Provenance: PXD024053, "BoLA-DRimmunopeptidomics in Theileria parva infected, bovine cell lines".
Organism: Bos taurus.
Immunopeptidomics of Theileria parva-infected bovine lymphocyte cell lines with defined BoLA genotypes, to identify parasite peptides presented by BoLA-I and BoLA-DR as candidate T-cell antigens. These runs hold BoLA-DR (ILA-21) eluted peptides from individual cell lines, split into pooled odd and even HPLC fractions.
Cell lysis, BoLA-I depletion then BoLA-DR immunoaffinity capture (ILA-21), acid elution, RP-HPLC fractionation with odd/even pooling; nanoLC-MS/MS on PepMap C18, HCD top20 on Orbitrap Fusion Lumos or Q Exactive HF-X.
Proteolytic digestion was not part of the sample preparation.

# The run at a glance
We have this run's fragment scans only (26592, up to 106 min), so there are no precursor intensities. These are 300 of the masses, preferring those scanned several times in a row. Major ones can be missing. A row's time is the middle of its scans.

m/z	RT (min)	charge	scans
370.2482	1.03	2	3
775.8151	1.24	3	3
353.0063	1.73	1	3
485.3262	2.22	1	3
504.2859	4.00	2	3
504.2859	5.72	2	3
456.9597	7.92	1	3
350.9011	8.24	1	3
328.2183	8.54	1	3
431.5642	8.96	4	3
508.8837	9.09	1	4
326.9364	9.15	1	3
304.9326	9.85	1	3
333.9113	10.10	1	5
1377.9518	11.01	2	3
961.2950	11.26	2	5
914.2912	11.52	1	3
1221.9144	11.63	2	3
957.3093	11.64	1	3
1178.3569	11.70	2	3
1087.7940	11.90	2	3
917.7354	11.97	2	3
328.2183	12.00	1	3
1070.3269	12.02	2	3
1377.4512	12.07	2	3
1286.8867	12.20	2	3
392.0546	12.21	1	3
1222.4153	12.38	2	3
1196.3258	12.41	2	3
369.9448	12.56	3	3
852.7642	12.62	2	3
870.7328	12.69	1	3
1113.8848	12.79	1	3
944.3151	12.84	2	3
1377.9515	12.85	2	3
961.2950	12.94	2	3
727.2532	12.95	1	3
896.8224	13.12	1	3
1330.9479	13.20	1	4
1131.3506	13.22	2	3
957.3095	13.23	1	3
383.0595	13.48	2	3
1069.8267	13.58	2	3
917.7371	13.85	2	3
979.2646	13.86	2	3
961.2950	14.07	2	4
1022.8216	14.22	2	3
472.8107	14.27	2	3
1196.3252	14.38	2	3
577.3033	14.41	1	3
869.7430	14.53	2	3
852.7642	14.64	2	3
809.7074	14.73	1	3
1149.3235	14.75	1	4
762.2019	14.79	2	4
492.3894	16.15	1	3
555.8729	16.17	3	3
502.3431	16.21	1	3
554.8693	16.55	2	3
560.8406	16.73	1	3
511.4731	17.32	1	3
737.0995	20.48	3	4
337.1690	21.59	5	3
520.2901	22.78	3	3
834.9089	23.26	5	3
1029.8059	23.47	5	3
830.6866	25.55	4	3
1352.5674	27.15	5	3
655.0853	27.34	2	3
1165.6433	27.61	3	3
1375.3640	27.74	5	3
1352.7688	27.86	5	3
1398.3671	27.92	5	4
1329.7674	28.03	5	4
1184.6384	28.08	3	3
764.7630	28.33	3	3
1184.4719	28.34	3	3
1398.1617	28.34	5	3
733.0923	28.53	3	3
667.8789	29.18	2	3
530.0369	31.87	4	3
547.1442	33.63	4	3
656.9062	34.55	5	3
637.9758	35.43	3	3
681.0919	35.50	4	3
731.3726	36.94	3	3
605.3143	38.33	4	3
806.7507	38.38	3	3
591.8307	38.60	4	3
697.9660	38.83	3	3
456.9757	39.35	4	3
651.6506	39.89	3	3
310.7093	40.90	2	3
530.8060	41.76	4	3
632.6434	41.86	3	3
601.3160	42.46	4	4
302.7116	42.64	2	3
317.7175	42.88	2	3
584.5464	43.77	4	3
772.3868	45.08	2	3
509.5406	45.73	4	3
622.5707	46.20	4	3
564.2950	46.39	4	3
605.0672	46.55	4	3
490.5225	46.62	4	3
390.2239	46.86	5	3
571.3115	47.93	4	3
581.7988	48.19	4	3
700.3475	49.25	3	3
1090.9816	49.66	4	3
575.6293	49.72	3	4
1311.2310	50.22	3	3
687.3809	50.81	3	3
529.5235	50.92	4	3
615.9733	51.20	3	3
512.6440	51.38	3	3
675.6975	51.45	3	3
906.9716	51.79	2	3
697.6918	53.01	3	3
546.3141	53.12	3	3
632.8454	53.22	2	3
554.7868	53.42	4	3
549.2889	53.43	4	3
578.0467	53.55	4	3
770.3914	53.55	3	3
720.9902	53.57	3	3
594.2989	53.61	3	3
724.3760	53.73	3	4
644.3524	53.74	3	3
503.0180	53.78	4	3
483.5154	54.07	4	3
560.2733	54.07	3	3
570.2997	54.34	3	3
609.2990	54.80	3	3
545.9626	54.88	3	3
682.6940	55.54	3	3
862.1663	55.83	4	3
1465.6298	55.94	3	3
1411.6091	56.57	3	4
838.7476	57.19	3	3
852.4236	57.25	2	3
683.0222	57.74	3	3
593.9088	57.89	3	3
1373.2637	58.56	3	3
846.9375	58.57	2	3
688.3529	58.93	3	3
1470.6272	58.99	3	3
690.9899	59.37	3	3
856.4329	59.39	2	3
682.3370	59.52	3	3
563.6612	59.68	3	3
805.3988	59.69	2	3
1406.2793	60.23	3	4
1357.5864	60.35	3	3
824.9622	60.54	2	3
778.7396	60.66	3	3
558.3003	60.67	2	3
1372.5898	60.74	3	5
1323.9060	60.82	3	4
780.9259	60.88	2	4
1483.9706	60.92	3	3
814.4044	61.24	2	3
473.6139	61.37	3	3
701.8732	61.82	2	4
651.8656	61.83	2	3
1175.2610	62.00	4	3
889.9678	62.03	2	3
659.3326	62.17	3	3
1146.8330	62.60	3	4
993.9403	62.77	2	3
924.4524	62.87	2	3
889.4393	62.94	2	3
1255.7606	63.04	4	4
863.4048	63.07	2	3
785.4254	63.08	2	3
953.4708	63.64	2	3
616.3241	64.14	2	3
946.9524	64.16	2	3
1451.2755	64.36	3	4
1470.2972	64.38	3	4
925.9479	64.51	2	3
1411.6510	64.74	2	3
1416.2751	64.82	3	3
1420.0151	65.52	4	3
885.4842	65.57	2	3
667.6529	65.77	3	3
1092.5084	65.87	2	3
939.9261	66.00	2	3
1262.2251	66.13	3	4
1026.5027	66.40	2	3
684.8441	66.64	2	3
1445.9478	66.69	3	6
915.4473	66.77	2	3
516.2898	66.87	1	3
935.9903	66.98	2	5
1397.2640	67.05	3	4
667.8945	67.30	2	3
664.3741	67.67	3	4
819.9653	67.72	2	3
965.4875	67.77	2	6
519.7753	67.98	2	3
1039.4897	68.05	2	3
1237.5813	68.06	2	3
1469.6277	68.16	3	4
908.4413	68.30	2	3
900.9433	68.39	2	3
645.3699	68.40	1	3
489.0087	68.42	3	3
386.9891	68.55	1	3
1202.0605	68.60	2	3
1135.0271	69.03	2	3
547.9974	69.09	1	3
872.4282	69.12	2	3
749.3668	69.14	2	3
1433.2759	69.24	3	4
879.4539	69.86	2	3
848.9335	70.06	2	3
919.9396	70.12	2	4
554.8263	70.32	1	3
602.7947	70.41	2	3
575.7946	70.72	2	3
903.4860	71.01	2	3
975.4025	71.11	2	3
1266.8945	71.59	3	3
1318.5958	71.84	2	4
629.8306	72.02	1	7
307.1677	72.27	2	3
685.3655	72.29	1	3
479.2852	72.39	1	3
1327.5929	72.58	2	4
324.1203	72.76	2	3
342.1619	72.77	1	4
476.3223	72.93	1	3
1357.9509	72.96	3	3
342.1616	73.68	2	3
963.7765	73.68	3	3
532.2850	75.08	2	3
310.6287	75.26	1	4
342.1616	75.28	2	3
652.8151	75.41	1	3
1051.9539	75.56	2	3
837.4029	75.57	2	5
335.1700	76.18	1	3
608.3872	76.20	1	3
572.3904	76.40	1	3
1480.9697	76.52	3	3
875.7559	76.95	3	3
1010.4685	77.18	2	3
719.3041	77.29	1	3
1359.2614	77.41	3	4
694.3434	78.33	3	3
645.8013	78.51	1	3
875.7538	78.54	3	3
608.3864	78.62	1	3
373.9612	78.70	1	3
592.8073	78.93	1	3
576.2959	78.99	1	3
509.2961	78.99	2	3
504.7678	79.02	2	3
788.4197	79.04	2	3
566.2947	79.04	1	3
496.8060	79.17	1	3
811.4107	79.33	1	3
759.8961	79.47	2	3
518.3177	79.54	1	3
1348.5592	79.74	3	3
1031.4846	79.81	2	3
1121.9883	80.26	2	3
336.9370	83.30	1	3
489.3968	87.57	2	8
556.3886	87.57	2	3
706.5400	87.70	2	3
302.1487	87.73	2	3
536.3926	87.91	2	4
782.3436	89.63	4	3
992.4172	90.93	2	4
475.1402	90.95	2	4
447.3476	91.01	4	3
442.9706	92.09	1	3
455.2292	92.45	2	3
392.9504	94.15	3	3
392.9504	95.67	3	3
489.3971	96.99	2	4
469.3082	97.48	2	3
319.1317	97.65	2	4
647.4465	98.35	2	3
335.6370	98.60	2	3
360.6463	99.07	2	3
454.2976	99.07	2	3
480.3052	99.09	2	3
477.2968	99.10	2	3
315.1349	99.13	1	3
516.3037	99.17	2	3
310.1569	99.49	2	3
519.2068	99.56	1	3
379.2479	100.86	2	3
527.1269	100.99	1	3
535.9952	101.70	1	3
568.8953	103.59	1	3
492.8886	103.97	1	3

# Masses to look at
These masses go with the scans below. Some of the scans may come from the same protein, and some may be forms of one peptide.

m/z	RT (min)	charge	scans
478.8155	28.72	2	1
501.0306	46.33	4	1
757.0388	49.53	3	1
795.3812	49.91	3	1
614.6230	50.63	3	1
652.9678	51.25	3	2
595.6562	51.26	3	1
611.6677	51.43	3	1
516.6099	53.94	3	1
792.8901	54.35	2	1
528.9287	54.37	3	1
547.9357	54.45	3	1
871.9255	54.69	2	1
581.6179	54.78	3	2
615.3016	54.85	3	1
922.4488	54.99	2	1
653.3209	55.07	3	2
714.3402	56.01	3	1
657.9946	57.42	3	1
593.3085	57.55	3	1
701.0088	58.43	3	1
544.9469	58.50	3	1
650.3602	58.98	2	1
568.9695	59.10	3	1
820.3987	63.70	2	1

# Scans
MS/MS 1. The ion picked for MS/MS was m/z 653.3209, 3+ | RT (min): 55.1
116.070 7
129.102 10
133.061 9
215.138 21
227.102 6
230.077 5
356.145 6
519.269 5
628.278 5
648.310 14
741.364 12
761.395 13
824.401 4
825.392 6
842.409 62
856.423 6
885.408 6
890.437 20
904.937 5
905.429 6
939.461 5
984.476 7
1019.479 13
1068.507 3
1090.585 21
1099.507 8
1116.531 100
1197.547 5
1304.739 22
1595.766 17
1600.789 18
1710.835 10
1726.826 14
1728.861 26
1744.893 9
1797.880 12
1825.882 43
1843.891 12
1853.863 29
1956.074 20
Ion assignments:
ion	m/z
y9	1116.531
b7	842.409
b15	1825.882
y14	1728.861
internal-LT	215.138
y7	890.437
b13	1595.766
y5	648.310
b14	1726.826
y8	1019.479
y6	761.395
b6	741.364
y15	1843.891
a15	1797.880
y1	133.061
y9-NH3	1099.507
internal-PE	227.102
y14-NH3++	856.423
internal-PEE	356.145
y4	519.269
b8	939.461
b5	628.278
b2	230.077
b10	1197.547
b15-NH3++	904.937
b7-H2O	824.401
b9	1068.507
ID: NDQNRLTPEEIERMVN (very strong, 99%)

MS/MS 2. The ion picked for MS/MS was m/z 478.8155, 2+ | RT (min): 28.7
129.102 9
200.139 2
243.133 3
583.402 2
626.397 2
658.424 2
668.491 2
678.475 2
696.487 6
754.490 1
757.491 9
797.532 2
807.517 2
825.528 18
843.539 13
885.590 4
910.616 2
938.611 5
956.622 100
Ion assignments:
ion	m/z
precursor	956.622
b7	825.528
y6	757.491
b6	696.487
y7	885.590
y2-H2O	243.133
a6	668.491
a7	797.532
b6-H2O	678.475
b7-H2O	807.517
y5	658.424
b2	200.139
b5	583.402
ID: AKVRKLEL (very strong, 99%)

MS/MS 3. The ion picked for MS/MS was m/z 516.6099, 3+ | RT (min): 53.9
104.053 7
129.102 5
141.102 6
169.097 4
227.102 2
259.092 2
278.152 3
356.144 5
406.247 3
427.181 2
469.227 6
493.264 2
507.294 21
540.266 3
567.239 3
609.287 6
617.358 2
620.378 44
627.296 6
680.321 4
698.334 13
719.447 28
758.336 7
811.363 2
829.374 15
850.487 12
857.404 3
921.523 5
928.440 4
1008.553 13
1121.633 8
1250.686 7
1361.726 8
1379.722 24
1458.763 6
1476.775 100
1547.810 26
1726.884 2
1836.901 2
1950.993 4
Ion assignments:
ion	m/z
y13	1476.775
y5	620.378
y6	719.447
precursor	1547.810
y12	1379.722
y4	507.294
b8	829.374
y9	1008.553
b7	698.334
y7	850.487
y10	1121.633
y11	1250.686
Imm-M	104.053
b6	627.296
b6-H2O	609.287
a2	141.102
y13-H2O	1458.763
internal-PEEI	469.227
y1-H2O	129.102
y8	921.523
internal-PEE	356.144
b7-H2O	680.321
b2	169.097
b9	928.440
y3	406.247
y2	278.152
b5	540.266
internal-PE	227.102
internal-EE	259.092
b4	427.181
b8-H2O	811.363
ID: APEEISAMVLTKMK (very strong, 99%)

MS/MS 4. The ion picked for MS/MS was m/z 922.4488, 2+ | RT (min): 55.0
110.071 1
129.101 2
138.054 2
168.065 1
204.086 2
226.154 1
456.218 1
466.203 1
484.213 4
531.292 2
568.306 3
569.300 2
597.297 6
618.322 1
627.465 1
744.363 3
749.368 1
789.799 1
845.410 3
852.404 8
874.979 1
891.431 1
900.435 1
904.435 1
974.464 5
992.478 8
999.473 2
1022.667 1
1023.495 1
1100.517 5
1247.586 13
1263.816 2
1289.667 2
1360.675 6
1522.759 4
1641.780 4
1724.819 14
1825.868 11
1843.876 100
Ion assignments:
ion	m/z
precursor	1843.876
b16	1724.819
y11	1247.586
y8	852.404
b9	992.478
b6	597.297
y12	1360.675
b9-H2O	974.464
y10	1100.517
b5	484.213
y15	1641.780
b14	1522.759
b7	744.363
b8	845.410
y9	999.473
a6	569.300
internal-PKASF	531.292
Imm-H	110.071
internal-PKASFS	618.322
b5-H2O	466.203
a5	456.218
y13++	749.368
ID: TTGSHIFTFPKASFSDT (very strong, 99%)

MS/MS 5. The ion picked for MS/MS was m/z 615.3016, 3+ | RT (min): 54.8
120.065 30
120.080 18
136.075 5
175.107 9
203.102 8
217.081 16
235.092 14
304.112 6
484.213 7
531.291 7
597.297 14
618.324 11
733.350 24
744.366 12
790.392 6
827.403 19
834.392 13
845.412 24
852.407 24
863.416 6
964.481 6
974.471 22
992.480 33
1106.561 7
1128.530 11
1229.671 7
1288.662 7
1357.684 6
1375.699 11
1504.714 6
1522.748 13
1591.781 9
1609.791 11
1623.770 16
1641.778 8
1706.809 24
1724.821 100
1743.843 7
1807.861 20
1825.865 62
Same neutral mass as scan 4, in a different charge state and at about the same time. The peaks in common include that scan's b5, b6, b7, b8, b9, b16, y8 and y15.
Ion assignments:
ion	m/z
b16	1724.821
b9	992.480
y1	120.065
y8	852.407
b16-H2O	1706.809
b8	845.412
b9-H2O	974.471
b8-H2O	827.403
Imm-F	120.080
y15-H2O	1623.770
y2-H2O	217.081
b6	597.297
y2	235.092
y8-H2O	834.392
b7	744.366
internal-PKASFS	618.324
b13	1375.699
b15	1609.791
b15-H2O	1591.781
a2	175.107
b2	203.102
y15	1641.778
b12	1288.662
internal-PKASF	531.291
b5	484.213
a9	964.481
y3-H2O	304.112
b13-H2O	1357.684
ID: TTGSHIFTFPKASFSDT (very strong, 99%)

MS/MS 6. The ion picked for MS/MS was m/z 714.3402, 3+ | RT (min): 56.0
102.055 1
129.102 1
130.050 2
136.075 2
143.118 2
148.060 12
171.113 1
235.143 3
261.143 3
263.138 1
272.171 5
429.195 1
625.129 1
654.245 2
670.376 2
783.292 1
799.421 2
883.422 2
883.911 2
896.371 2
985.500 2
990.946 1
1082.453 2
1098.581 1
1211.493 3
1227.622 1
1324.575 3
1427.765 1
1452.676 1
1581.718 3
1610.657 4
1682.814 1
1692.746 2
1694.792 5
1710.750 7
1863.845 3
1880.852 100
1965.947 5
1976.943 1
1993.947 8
Ion assignments:
ion	m/z
b16	1880.852
y1	148.060
b17	1993.947
a17	1965.947
b14	1694.792
b16-NH3	1863.845
y11-H2O	1324.575
y2	261.143
y8-H2O	896.371
b15++	883.422
y1-H2O	130.050
a2	143.118
b8	985.500
b6	670.376
b7	799.421
b10	1227.622
b9	1098.581
b2	171.113
b4	429.195
Imm-E	102.055
ID: AVEEKIEWLESHQDADIE (very strong, 99%)

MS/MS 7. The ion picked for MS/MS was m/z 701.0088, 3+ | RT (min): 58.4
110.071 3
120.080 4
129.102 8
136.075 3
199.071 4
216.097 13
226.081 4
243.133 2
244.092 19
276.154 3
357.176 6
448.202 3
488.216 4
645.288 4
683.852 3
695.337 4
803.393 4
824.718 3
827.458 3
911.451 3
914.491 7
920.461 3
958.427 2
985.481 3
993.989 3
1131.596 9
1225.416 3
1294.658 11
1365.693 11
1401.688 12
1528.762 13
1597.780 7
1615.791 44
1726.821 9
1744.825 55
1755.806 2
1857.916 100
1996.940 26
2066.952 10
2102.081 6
Ion assignments:
ion	m/z
y16	1857.916
y15	1744.825
y14	1615.791
b2	244.092
a2	216.097
y13	1528.762
y11	1294.658
y12	1365.693
y10	1131.596
y15-H2O	1726.821
y14-H2O	1597.780
b3	357.176
b2-H2O	226.081
y7	803.393
precursor-NH3+++	695.337
y16-H2O++	920.461
y2	276.154
Imm-Y	136.075
y4	448.202
y17++	993.989
internal-EL	243.133
ID: NELESYAYSLKNQIGDKE (very strong, 99%)

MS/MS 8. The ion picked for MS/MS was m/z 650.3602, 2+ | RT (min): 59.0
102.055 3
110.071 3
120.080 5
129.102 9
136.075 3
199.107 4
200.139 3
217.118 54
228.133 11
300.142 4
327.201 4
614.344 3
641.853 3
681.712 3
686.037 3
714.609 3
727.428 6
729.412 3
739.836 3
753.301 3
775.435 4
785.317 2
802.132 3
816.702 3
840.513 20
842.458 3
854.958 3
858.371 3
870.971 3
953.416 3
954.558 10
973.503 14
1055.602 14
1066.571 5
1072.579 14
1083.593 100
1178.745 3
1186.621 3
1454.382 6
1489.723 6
Ion assignments:
ion	m/z
b9	1083.593
y2	217.118
b7	840.513
y9	1072.579
a9	1055.602
y8	973.503
b2	228.133
b8	954.558
b6	727.428
b9-NH3	1066.571
y2-H2O	199.107
b3	327.201
y10	1186.621
y1-H2O	102.055
precursor-NH3++	641.853
a2	200.139
y7	842.458
b5	614.344
ID: LNVMRIINEPT (very strong, 99%)

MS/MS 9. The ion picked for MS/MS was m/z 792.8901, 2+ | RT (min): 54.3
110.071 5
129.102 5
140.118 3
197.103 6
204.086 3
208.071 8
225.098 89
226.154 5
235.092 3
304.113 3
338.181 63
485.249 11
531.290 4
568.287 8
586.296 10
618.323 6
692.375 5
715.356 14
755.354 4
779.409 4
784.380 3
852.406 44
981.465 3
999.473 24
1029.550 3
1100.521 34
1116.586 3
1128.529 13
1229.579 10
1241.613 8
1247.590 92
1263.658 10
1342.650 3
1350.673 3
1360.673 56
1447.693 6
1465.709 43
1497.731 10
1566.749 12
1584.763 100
Relative to scan 5, this peptide measures about 259.12 Da lighter. Recurring here: that scan's y2 and y8. Moved by the same mass: scan 5's b5 to 225.098 (b2 here), b6 to 338.181 (b3 here), b7 to 485.249 (b4 here), b8 to 586.296 (b5 here), b12 to 1029.550 (b9 here).
Ion assignments:
ion	m/z
precursor	1584.763
y11	1247.590
b2	225.098
b3	338.181
y12	1360.673
y8	852.406
b13	1465.709
y10	1100.521
y9	999.473
b6-H2O	715.356
b4	485.249
b5	586.296
b11	1263.658
y11-H2O	1229.579
y13	1497.731
b5-H2O	568.287
b13-H2O	1447.693
a2	197.103
internal-PKASFS	618.323
Imm-H	110.071
internal-PK	226.154
y7	755.354
internal-PKASF	531.290
b10	1116.586
y9-H2O	981.465
b9	1029.550
b12	1350.673
y3-H2O	304.113
y2	235.092
ID: SHIFTFPKASFSDT (very strong, 99%)

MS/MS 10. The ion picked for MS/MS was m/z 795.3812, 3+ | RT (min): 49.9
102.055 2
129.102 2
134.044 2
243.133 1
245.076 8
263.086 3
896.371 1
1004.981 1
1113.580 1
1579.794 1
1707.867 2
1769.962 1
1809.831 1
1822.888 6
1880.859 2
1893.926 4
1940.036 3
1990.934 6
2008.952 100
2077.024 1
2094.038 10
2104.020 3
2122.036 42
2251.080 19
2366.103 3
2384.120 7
Ion assignments:
ion	m/z
b17	2008.952
b18	2122.036
b19	2251.080
a18	2094.038
y2-H2O	245.076
precursor	2384.120
b15	1822.888
b17-H2O	1990.934
b16	1893.926
b18-H2O	2104.020
y2	263.086
b14	1707.867
y1	134.044
Imm-E	102.055
y15-H2O	1809.831
b13	1579.794
b17++	1004.981
b9	1113.580
internal-IE	243.133
ID: KAVEEKIEWLESHQDADIED (strong, 90%)

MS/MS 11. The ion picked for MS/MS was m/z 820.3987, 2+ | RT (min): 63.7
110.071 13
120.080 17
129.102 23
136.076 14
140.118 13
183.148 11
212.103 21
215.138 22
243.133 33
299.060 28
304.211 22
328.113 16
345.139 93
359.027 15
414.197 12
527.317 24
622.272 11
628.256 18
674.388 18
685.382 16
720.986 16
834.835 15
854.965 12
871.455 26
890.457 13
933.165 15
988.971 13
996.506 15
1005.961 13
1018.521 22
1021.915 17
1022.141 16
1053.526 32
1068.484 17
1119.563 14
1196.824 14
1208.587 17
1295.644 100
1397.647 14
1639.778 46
Ion assignments:
ion	m/z
b11	1295.644
y3	345.139
precursor	1639.778
b2	243.133
y8	871.455
y9	1018.521
a2	215.138
internal-PN	212.103
b9	1068.484
Imm-F	120.080
y6	685.382
y3-NH3	328.113
y10	1119.563
Imm-Y	136.076
y12	1397.647
b5	622.272
ID: IEYDTFGELKVPND (very strong, 99%)

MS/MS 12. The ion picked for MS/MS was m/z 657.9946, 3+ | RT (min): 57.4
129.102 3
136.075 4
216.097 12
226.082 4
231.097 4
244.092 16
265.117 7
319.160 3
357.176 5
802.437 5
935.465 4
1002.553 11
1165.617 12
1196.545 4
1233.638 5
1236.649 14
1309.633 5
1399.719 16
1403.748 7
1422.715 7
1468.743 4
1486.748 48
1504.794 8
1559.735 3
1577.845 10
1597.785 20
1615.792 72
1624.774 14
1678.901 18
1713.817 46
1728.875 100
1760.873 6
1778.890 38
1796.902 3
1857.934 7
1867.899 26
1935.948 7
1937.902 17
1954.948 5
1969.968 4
Against scan 7, the neutral mass is about 129.04 Da lighter. The peaks in common include that scan's b2 and b3. Moved by the same mass: that scan's y4 to 319.160 (y3 here), y10 to 1002.553 (y9 here), y11 to 1165.617 (y10 here), y12 to 1236.649 (y11 here), y13 to 1399.719 (y12 here).
Ion assignments:
ion	m/z
y15	1728.875
y14	1615.792
y13	1486.748
y14-H2O	1597.785
b2	244.092
y12	1399.719
y11	1236.649
a2	216.097
y10	1165.617
y9	1002.553
y7	802.437
b3	357.176
Imm-Y	136.075
y13-H2O	1468.743
b2-H2O	226.082
y1-H2O	129.102
y3	319.160
ID: NELESYAYSLKNQIGDK (very strong, 99%)

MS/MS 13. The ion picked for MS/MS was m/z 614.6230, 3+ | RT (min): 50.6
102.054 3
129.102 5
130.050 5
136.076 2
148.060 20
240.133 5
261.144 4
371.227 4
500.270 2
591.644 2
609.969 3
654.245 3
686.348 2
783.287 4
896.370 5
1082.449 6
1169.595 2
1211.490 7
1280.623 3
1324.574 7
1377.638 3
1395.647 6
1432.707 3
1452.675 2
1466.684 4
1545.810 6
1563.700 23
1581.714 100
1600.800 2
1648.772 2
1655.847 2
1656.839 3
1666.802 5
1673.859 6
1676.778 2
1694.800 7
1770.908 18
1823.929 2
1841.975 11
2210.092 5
Against scan 6, the neutral mass is about 299.15 Da lighter. Recurring here: scan 6's y1 and y2. Moved by the same mass: scan 6's b6 to 371.227 (b3 here), b7 to 500.270 (b4 here), b8 to 686.348 (b5 here), b14 to 1395.647 (b11 here), b16 to 1581.714 (b13 here).
Ion assignments:
ion	m/z
b13	1581.714
b13-H2O	1563.700
y1	148.060
y11-H2O	1324.574
b14	1694.800
b11	1395.647
a14	1666.802
y8-H2O	896.370
y1-H2O	130.050
b2-H2O	240.133
b12	1466.684
b3	371.227
y2	261.144
a1	102.054
b10	1280.623
b11-H2O	1377.638
b14-H2O	1676.778
b4	500.270
b5	686.348
ID: EKIEWLESHQDADIE (very strong, 99%)

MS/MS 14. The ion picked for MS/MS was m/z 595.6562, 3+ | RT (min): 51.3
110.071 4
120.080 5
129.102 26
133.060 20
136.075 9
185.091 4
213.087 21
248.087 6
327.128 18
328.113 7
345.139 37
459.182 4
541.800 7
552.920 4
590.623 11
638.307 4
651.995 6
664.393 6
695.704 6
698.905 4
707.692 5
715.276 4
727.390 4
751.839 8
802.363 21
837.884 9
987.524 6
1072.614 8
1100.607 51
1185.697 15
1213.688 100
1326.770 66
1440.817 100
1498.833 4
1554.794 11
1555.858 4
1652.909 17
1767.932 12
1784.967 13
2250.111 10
Ion assignments:
ion	m/z
b12	1440.817
b10	1213.688
b11	1326.770
b9	1100.607
y3	345.139
internal-PD	213.087
y1	133.060
y3-H2O	327.128
b14	1652.909
a10	1185.697
Imm-Y	136.075
a9	1072.614
b9-H2O++	541.800
y3-NH3	328.113
y2	248.087
b8	987.524
internal-PD-CO	185.091
y4	459.182
Imm-H	110.071
ID: DKKTHLYTLILNPDN (very strong, 98%)

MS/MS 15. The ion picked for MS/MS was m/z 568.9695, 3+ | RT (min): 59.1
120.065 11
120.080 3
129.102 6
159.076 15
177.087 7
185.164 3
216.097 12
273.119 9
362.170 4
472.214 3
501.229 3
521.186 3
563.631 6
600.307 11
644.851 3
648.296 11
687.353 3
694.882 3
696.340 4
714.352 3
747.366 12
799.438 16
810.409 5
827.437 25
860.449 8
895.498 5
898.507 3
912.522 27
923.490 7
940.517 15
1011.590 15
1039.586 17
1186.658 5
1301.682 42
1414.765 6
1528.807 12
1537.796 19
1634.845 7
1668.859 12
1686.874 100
Ion assignments:
ion	m/z
b11	1301.682
a8	912.522
b7	827.437
b9	1039.586
a7	799.438
a9	1011.590
b8	940.517
y2-H2O	159.076
y8-H2O	747.366
y3-H2O	216.097
b14	1528.807
y7-H2O	648.296
y1	120.065
b5	600.307
y4-H2O	273.119
y9-H2O	860.449
b8-NH3	923.490
y2	177.087
b12	1414.765
b10	1186.658
b7-NH3	810.409
internal-VFD	362.170
b6-H2O	696.340
b4	472.214
b6	714.352
Imm-F	120.080
y6-H2O	501.229
ID: REGEKNILVFDLGGGT (very strong, 99%)

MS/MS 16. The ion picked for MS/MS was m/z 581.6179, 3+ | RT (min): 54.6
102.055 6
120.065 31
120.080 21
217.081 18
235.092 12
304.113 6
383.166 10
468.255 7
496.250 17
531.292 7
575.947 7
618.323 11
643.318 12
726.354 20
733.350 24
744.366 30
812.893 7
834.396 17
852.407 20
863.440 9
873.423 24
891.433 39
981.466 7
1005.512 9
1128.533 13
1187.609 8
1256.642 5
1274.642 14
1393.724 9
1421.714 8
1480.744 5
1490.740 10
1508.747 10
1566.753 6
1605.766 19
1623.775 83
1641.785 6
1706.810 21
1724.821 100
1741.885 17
Compared with scan 5, the neutral mass is about 101.05 Da lighter. Recurring here: scan 5's y1, y2, y8 and y15. Moved by the same mass: that scan's b5 to 383.166 (b4 here), b6 to 496.250 (b5 here), b7 to 643.318 (b6 here), b8 to 744.366 (b7 here), b9 to 891.433 (b8 here).
Ion assignments:
ion	m/z
b15	1623.775
b8	891.433
y1	120.065
b7	744.366
b8-H2O	873.423
Imm-F	120.080
y8	852.407
b7-H2O	726.354
b15-H2O	1605.766
y2-H2O	217.081
b5	496.250
y8-H2O	834.396
b12	1274.642
b6	643.318
y2	235.092
internal-PKASFS	618.323
b4	383.166
b14	1508.747
b14-H2O	1490.740
a8	863.440
a13	1393.724
b11	1187.609
b13	1421.714
a5	468.255
internal-PKASF	531.292
y9-H2O	981.466
y14-H2O	1566.753
y3-H2O	304.113
y1-H2O	102.055
y15	1641.785
b12-H2O	1256.642
a14	1480.744
ID: TGSHIFTFPKASFSDT (very strong, 99%)

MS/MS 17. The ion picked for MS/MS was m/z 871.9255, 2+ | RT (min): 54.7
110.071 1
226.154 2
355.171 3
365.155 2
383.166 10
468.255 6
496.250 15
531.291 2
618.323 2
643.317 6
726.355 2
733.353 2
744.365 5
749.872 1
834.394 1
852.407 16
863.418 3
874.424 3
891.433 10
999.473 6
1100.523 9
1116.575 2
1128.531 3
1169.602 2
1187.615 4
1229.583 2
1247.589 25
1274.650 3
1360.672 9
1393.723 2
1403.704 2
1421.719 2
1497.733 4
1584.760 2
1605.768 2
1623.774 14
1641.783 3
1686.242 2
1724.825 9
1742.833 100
Same neutral mass as scan 16, at another charge and at about the same time. Shared peaks include scan 16's b7, b8, b11, b12, b13, b15, y8 and y15.
Ion assignments:
ion	m/z
precursor	1742.833
y11	1247.589
y8	852.407
b5	496.250
b15	1623.774
b8	891.433
b4	383.166
y12	1360.672
y10	1100.523
b6	643.317
a5	468.255
y9	999.473
b7	744.365
b11	1187.615
y13	1497.733
a4	355.171
y15	1641.783
b12	1274.650
b7-H2O	726.355
internal-PKASF	531.291
b4-H2O	365.155
b11-H2O	1169.602
b13	1421.719
y14	1584.760
b13-H2O	1403.704
b15-H2O	1605.768
y11-H2O	1229.583
internal-PK	226.154
b10	1116.575
a13	1393.723
internal-PKASFS	618.323
y8-H2O	834.394
Imm-H	110.071
ID: TGSHIFTFPKASFSDT (very strong, 99%)

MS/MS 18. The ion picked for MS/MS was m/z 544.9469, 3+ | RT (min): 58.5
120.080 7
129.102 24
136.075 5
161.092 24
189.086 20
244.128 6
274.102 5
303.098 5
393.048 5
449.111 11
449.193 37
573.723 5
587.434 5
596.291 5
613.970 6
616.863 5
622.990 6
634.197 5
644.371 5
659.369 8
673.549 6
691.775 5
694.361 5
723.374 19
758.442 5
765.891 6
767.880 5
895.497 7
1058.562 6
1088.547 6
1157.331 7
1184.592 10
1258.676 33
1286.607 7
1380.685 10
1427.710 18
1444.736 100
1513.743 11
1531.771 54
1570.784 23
Ion assignments:
ion	m/z
y13	1444.736
y14	1531.771
y11	1258.676
a2	161.092
b2	189.086
y13-NH3	1427.710
y6	659.369
y8	895.497
y9	1058.562
y2-NH3	244.128
y7	758.442
y12++	694.361
internal-SGE	274.102
Imm-Y	136.075
ID: TSGESLYHVLGLDKN (very strong, 99%)

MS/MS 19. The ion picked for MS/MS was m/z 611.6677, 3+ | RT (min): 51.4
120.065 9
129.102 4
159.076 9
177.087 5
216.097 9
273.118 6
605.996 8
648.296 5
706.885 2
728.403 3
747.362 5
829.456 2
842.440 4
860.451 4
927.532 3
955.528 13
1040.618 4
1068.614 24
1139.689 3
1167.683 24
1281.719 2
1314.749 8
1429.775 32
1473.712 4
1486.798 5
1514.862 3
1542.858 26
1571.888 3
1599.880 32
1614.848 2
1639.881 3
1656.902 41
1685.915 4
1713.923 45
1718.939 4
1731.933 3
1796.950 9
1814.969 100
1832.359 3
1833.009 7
Compared with scan 15, the neutral mass is about 128.09 Da heavier. The peaks in common include that scan's y1 and y2. Shifted by that mass: that scan's b5 to 728.403 (b6 here), b6 to 842.440 (b7 here), b7 to 955.528 (b8 here), b8 to 1068.614 (b9 here), b9 to 1167.683 (b10 here).
Ion assignments:
ion	m/z
b16	1713.923
b15	1656.902
b12	1429.775
b14	1599.880
b13	1542.858
b10	1167.683
b9	1068.614
b8	955.528
y1	120.065
y2-H2O	159.076
y3-H2O	216.097
precursor-NH3+++	605.996
b11	1314.749
y4-H2O	273.118
y2	177.087
y8-H2O	747.362
y7-H2O	648.296
b7	842.440
a9	1040.618
y9-H2O	860.451
a13	1514.862
b15-NH3	1639.881
a8	927.532
a10	1139.689
b6	728.403
a14	1571.888
ID: KREGEKNILVFDLGGGT (very strong, 99%)

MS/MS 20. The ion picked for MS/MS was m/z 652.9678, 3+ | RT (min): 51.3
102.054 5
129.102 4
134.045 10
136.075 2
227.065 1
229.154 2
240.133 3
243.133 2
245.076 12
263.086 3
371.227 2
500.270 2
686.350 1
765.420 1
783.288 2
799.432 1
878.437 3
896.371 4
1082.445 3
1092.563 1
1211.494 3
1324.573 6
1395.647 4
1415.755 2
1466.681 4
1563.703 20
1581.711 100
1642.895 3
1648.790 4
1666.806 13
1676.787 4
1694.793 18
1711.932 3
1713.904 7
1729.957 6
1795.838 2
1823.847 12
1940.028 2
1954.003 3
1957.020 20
Relative to scan 13, the neutral mass is about 115.03 Da heavier. Recurring here: that scan's b3, b4, b5, b11, b12, b13 and b14. Moved by the same mass: scan 13's y1 to 263.086 (y2 here).
Ion assignments:
ion	m/z
b13	1581.711
b13-H2O	1563.703
b14	1694.793
a14	1666.806
b15	1823.847
y2-H2O	245.076
y1	134.045
a1	102.054
b12	1466.681
b11	1395.647
b14-H2O	1676.787
y2	263.086
b2-H2O	240.133
a15	1795.838
b3	371.227
internal-IE	243.133
b4	500.270
b5	686.350
b6	799.432
ID: EKIEWLESHQDADIED (very strong, 99%)

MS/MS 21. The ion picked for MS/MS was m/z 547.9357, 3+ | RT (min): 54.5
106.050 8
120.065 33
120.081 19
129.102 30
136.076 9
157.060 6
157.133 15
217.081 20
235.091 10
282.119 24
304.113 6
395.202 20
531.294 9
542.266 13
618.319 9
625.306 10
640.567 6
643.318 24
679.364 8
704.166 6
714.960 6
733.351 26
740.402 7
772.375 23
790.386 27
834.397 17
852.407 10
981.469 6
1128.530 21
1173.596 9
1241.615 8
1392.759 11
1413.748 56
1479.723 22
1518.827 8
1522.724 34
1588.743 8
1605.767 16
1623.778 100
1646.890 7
Relative to scan 9, this peptide measures about 57.02 Da heavier. Shared peaks include scan 9's y2 and y8. Moved by the same mass: that scan's b2 to 282.119 (b3 here), b3 to 395.202 (b4 here), b4 to 542.266 (b5 here), b5 to 643.318 (b6 here), b10 to 1173.596 (b11 here).
Ion assignments:
ion	m/z
b14	1522.724
y1	120.065
b7	790.386
b6	643.318
b3	282.119
b7-H2O	772.375
y13-H2O	1479.723
b4	395.202
y2-H2O	217.081
Imm-F	120.081
y8-H2O	834.397
b5	542.266
y8	852.407
b6-H2O	625.306
y2	235.091
internal-PKASFS	618.319
internal-PKASF	531.294
b11	1173.596
y3-H2O	304.113
y9-H2O	981.469
ID: GSHIFTFPKASFSDT (very strong, 99%)

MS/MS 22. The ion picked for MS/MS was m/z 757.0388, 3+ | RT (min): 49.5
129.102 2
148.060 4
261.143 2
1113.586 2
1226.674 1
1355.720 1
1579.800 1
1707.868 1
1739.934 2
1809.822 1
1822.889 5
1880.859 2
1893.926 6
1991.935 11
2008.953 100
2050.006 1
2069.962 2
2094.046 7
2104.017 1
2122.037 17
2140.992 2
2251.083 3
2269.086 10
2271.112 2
Compared with scan 10, this peptide measures about 115.03 Da lighter. The peaks in common include scan 10's b9, b13, b14, b15, b16, b17 and b18. Shifted by that mass: scan 10's y2 to 148.060 (y1 here).
Ion assignments:
ion	m/z
b17	2008.953
b18	2122.037
b17-NH3	1991.935
precursor	2269.086
a18	2094.046
b16	1893.926
b15	1822.889
y1	148.060
y2	261.143
y18	2140.992
y17	2069.962
b9	1113.586
b18-H2O	2104.017
b10	1226.674
b14	1707.868
b13	1579.800
b11	1355.720
ID: KAVEEKIEWLESHQDADIE (very strong, 99%)

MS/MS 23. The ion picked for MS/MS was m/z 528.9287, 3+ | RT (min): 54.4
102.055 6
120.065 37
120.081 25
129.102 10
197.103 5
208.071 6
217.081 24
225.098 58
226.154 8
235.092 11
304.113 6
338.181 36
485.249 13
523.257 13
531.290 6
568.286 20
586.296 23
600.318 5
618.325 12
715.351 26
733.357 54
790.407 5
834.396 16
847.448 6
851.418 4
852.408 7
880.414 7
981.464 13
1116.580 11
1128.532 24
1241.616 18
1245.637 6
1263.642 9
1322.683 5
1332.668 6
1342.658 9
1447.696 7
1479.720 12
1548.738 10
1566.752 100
The same neutral mass as scan 9, at another charge and at about the same time. The peaks in common include scan 9's b2, b3, b4, b5, b10, b11, y2 and y8.
Ion assignments:
ion	m/z
b2	225.098
b6	733.357
y1	120.065
b3	338.181
b6-H2O	715.351
Imm-F	120.081
y2-H2O	217.081
b5	586.296
b5-H2O	568.286
y8-H2O	834.396
y9-H2O	981.464
b4	485.249
y13-H2O	1479.720
internal-PKASFS	618.325
b10	1116.580
y2	235.092
y12-H2O	1342.658
b11	1263.642
internal-PK	226.154
y8	852.408
b13-H2O	1447.696
y1-H2O	102.055
internal-PKASF	531.290
b12-H2O	1332.668
y3-H2O	304.113
b11-H2O	1245.637
a2	197.103
ID: SHIFTFPKASFSDT (very strong, 99%)

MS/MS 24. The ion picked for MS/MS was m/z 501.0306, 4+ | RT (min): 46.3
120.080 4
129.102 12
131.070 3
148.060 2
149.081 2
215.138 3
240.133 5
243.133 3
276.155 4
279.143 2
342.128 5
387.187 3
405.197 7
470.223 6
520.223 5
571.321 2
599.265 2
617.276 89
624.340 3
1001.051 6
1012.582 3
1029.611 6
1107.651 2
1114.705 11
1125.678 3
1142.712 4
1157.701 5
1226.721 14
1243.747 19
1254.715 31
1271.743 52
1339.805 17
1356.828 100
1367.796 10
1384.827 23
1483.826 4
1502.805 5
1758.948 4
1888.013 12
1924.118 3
Ion assignments:
ion	m/z
a11	1356.828
y5	617.276
b10	1271.743
b10-NH3	1254.715
b11	1384.827
a10	1243.747
y15	1888.013
b11-NH3	1367.796
y3	405.197
precursor++	1001.051
internal-PDEK	470.223
b9	1157.701
internal-PDE	342.128
y4	520.223
Imm-F	120.080
y12-H2O	1483.826
y2	276.155
b2	243.133
a2	215.138
y3-H2O	387.187
y5-H2O	599.265
y1	148.060
ID: IEKEIRKIFNIPDEKE (very strong, 99%)

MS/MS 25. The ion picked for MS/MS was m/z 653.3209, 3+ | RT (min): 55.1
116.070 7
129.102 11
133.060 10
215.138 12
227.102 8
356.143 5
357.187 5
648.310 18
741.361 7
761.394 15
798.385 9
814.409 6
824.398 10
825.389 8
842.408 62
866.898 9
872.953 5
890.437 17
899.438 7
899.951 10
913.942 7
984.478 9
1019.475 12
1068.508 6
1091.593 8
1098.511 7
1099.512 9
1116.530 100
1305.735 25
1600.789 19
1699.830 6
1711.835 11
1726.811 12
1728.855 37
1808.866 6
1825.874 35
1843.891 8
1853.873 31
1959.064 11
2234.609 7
Same precursor as scan 1 and at about the same time. The peaks in common include that scan's y1, y5, y6, y7, y8, y9, y14 and y15.
Ion assignments:
ion	m/z
y9	1116.530
b7	842.408
y14	1728.855
b15	1825.874
y5	648.310
y7	890.437
y6	761.394
b14	1726.811
y8	1019.475
internal-LT	215.138
y14-NH3	1711.835
y1	133.060
b7-H2O	824.398
b13++	798.385
y9-NH3	1099.512
internal-PE	227.102
y15	1843.891
b7-NH3	825.389
y15-NH3++	913.942
b6	741.361
y9-H2O	1098.511
a7	814.409
b15-NH3	1808.866
b9	1068.508
internal-PEE	356.143
ID: NDQNRLTPEEIERMVN (very strong, 99%)

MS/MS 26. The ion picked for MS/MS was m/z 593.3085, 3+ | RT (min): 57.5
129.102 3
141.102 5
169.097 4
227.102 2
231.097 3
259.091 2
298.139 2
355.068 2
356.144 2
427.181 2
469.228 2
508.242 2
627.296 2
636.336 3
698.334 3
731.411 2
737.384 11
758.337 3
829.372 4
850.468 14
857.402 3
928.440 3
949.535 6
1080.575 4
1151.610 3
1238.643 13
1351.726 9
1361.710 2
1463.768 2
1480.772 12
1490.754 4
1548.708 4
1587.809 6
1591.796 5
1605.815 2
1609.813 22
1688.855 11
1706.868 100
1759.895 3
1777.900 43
Compared with scan 3, the neutral mass is about 230.10 Da heavier. The peaks in common include that scan's b2, b4, b6, b7, b8 and b9. Moved by the same mass: that scan's y2 to 508.242 (y4 here), y3 to 636.336 (y5 here), y4 to 737.384 (y6 here), y5 to 850.468 (y7 here), y6 to 949.535 (y8 here).
Ion assignments:
ion	m/z
y15	1706.868
precursor	1777.900
y14	1609.813
y7	850.468
y11	1238.643
y13	1480.772
y15-H2O	1688.855
y6	737.384
y12	1351.726
y8	949.535
a2	141.102
y14-H2O	1591.796
y9	1080.575
b8	829.372
b2	169.097
b7	698.334
y10	1151.610
y5	636.336
b9	928.440
y2-H2O	231.097
internal-PEE	356.144
b4	427.181
internal-PE	227.102
b6	627.296
b3	298.139
y4	508.242
internal-PEEI	469.228
internal-EE	259.091
ID: APEEISAMVLTKMKET (very strong, 99%)

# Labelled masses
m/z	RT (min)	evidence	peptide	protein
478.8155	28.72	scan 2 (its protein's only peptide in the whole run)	AKVRKLEL	TPR (rests on one peptide)
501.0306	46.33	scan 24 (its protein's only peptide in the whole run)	IEKEIRKIFNIPDEKE	USP15 (rests on one peptide)
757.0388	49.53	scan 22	KAVEEKIEWLESHQDADIE	HSPA5
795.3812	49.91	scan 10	KAVEEKIEWLESHQDADIED	HSPA5
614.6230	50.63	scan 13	EKIEWLESHQDADIE	HSPA5
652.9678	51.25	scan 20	EKIEWLESHQDADIED	HSPA5
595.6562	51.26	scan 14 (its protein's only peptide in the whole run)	DKKTHLYTLILNPDN	CANX (rests on one peptide)
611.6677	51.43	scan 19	KREGEKNILVFDLGGGT	HSPA5
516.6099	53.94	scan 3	APEEISAMVLTKMK	HSPA5
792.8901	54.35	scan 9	SHIFTFPKASFSDT	TRIM38
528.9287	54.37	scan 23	SHIFTFPKASFSDT	TRIM38
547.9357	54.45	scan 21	GSHIFTFPKASFSDT	TRIM38
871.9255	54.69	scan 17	TGSHIFTFPKASFSDT	TRIM38
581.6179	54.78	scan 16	TGSHIFTFPKASFSDT	TRIM38
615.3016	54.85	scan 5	TTGSHIFTFPKASFSDT	TRIM38
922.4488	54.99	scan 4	TTGSHIFTFPKASFSDT	TRIM38
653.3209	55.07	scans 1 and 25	NDQNRLTPEEIERMVN	HSPA5
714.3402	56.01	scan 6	AVEEKIEWLESHQDADIE	HSPA5
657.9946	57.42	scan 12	NELESYAYSLKNQIGDK	HSPA5
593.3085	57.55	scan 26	APEEISAMVLTKMKET	HSPA5
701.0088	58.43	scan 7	NELESYAYSLKNQIGDKE	HSPA5
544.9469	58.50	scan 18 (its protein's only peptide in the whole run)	TSGESLYHVLGLDKN	DNAJC5 (rests on one peptide)
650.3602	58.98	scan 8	LNVMRIINEPT	HSPA5
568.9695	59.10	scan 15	REGEKNILVFDLGGGT	HSPA5
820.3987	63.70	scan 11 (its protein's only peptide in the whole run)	IEYDTFGELKVPND	Fumarate hydratase, mitochondrial (Q148D3) (rests on one peptide)

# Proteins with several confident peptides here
- Scans 1, 3, 6, 7, 8, 10, 12, 13, 15, 19, 20, 22, 25 and 26: 13 peptides of Endoplasmic reticulum chaperone BiP (HSPA5, Q0VCX2). These scans cover residues 142-157, 194-204, 214-230, 529-544, 564-581 and 597-616 of its 655 residues.
- Scans 4, 5, 9, 16, 17, 21 and 23: 4 peptides of E3 ubiquitin-protein ligase TRIM38 (TRIM38, Q58DK8). These scans cover residues 424-440 of its 460 residues.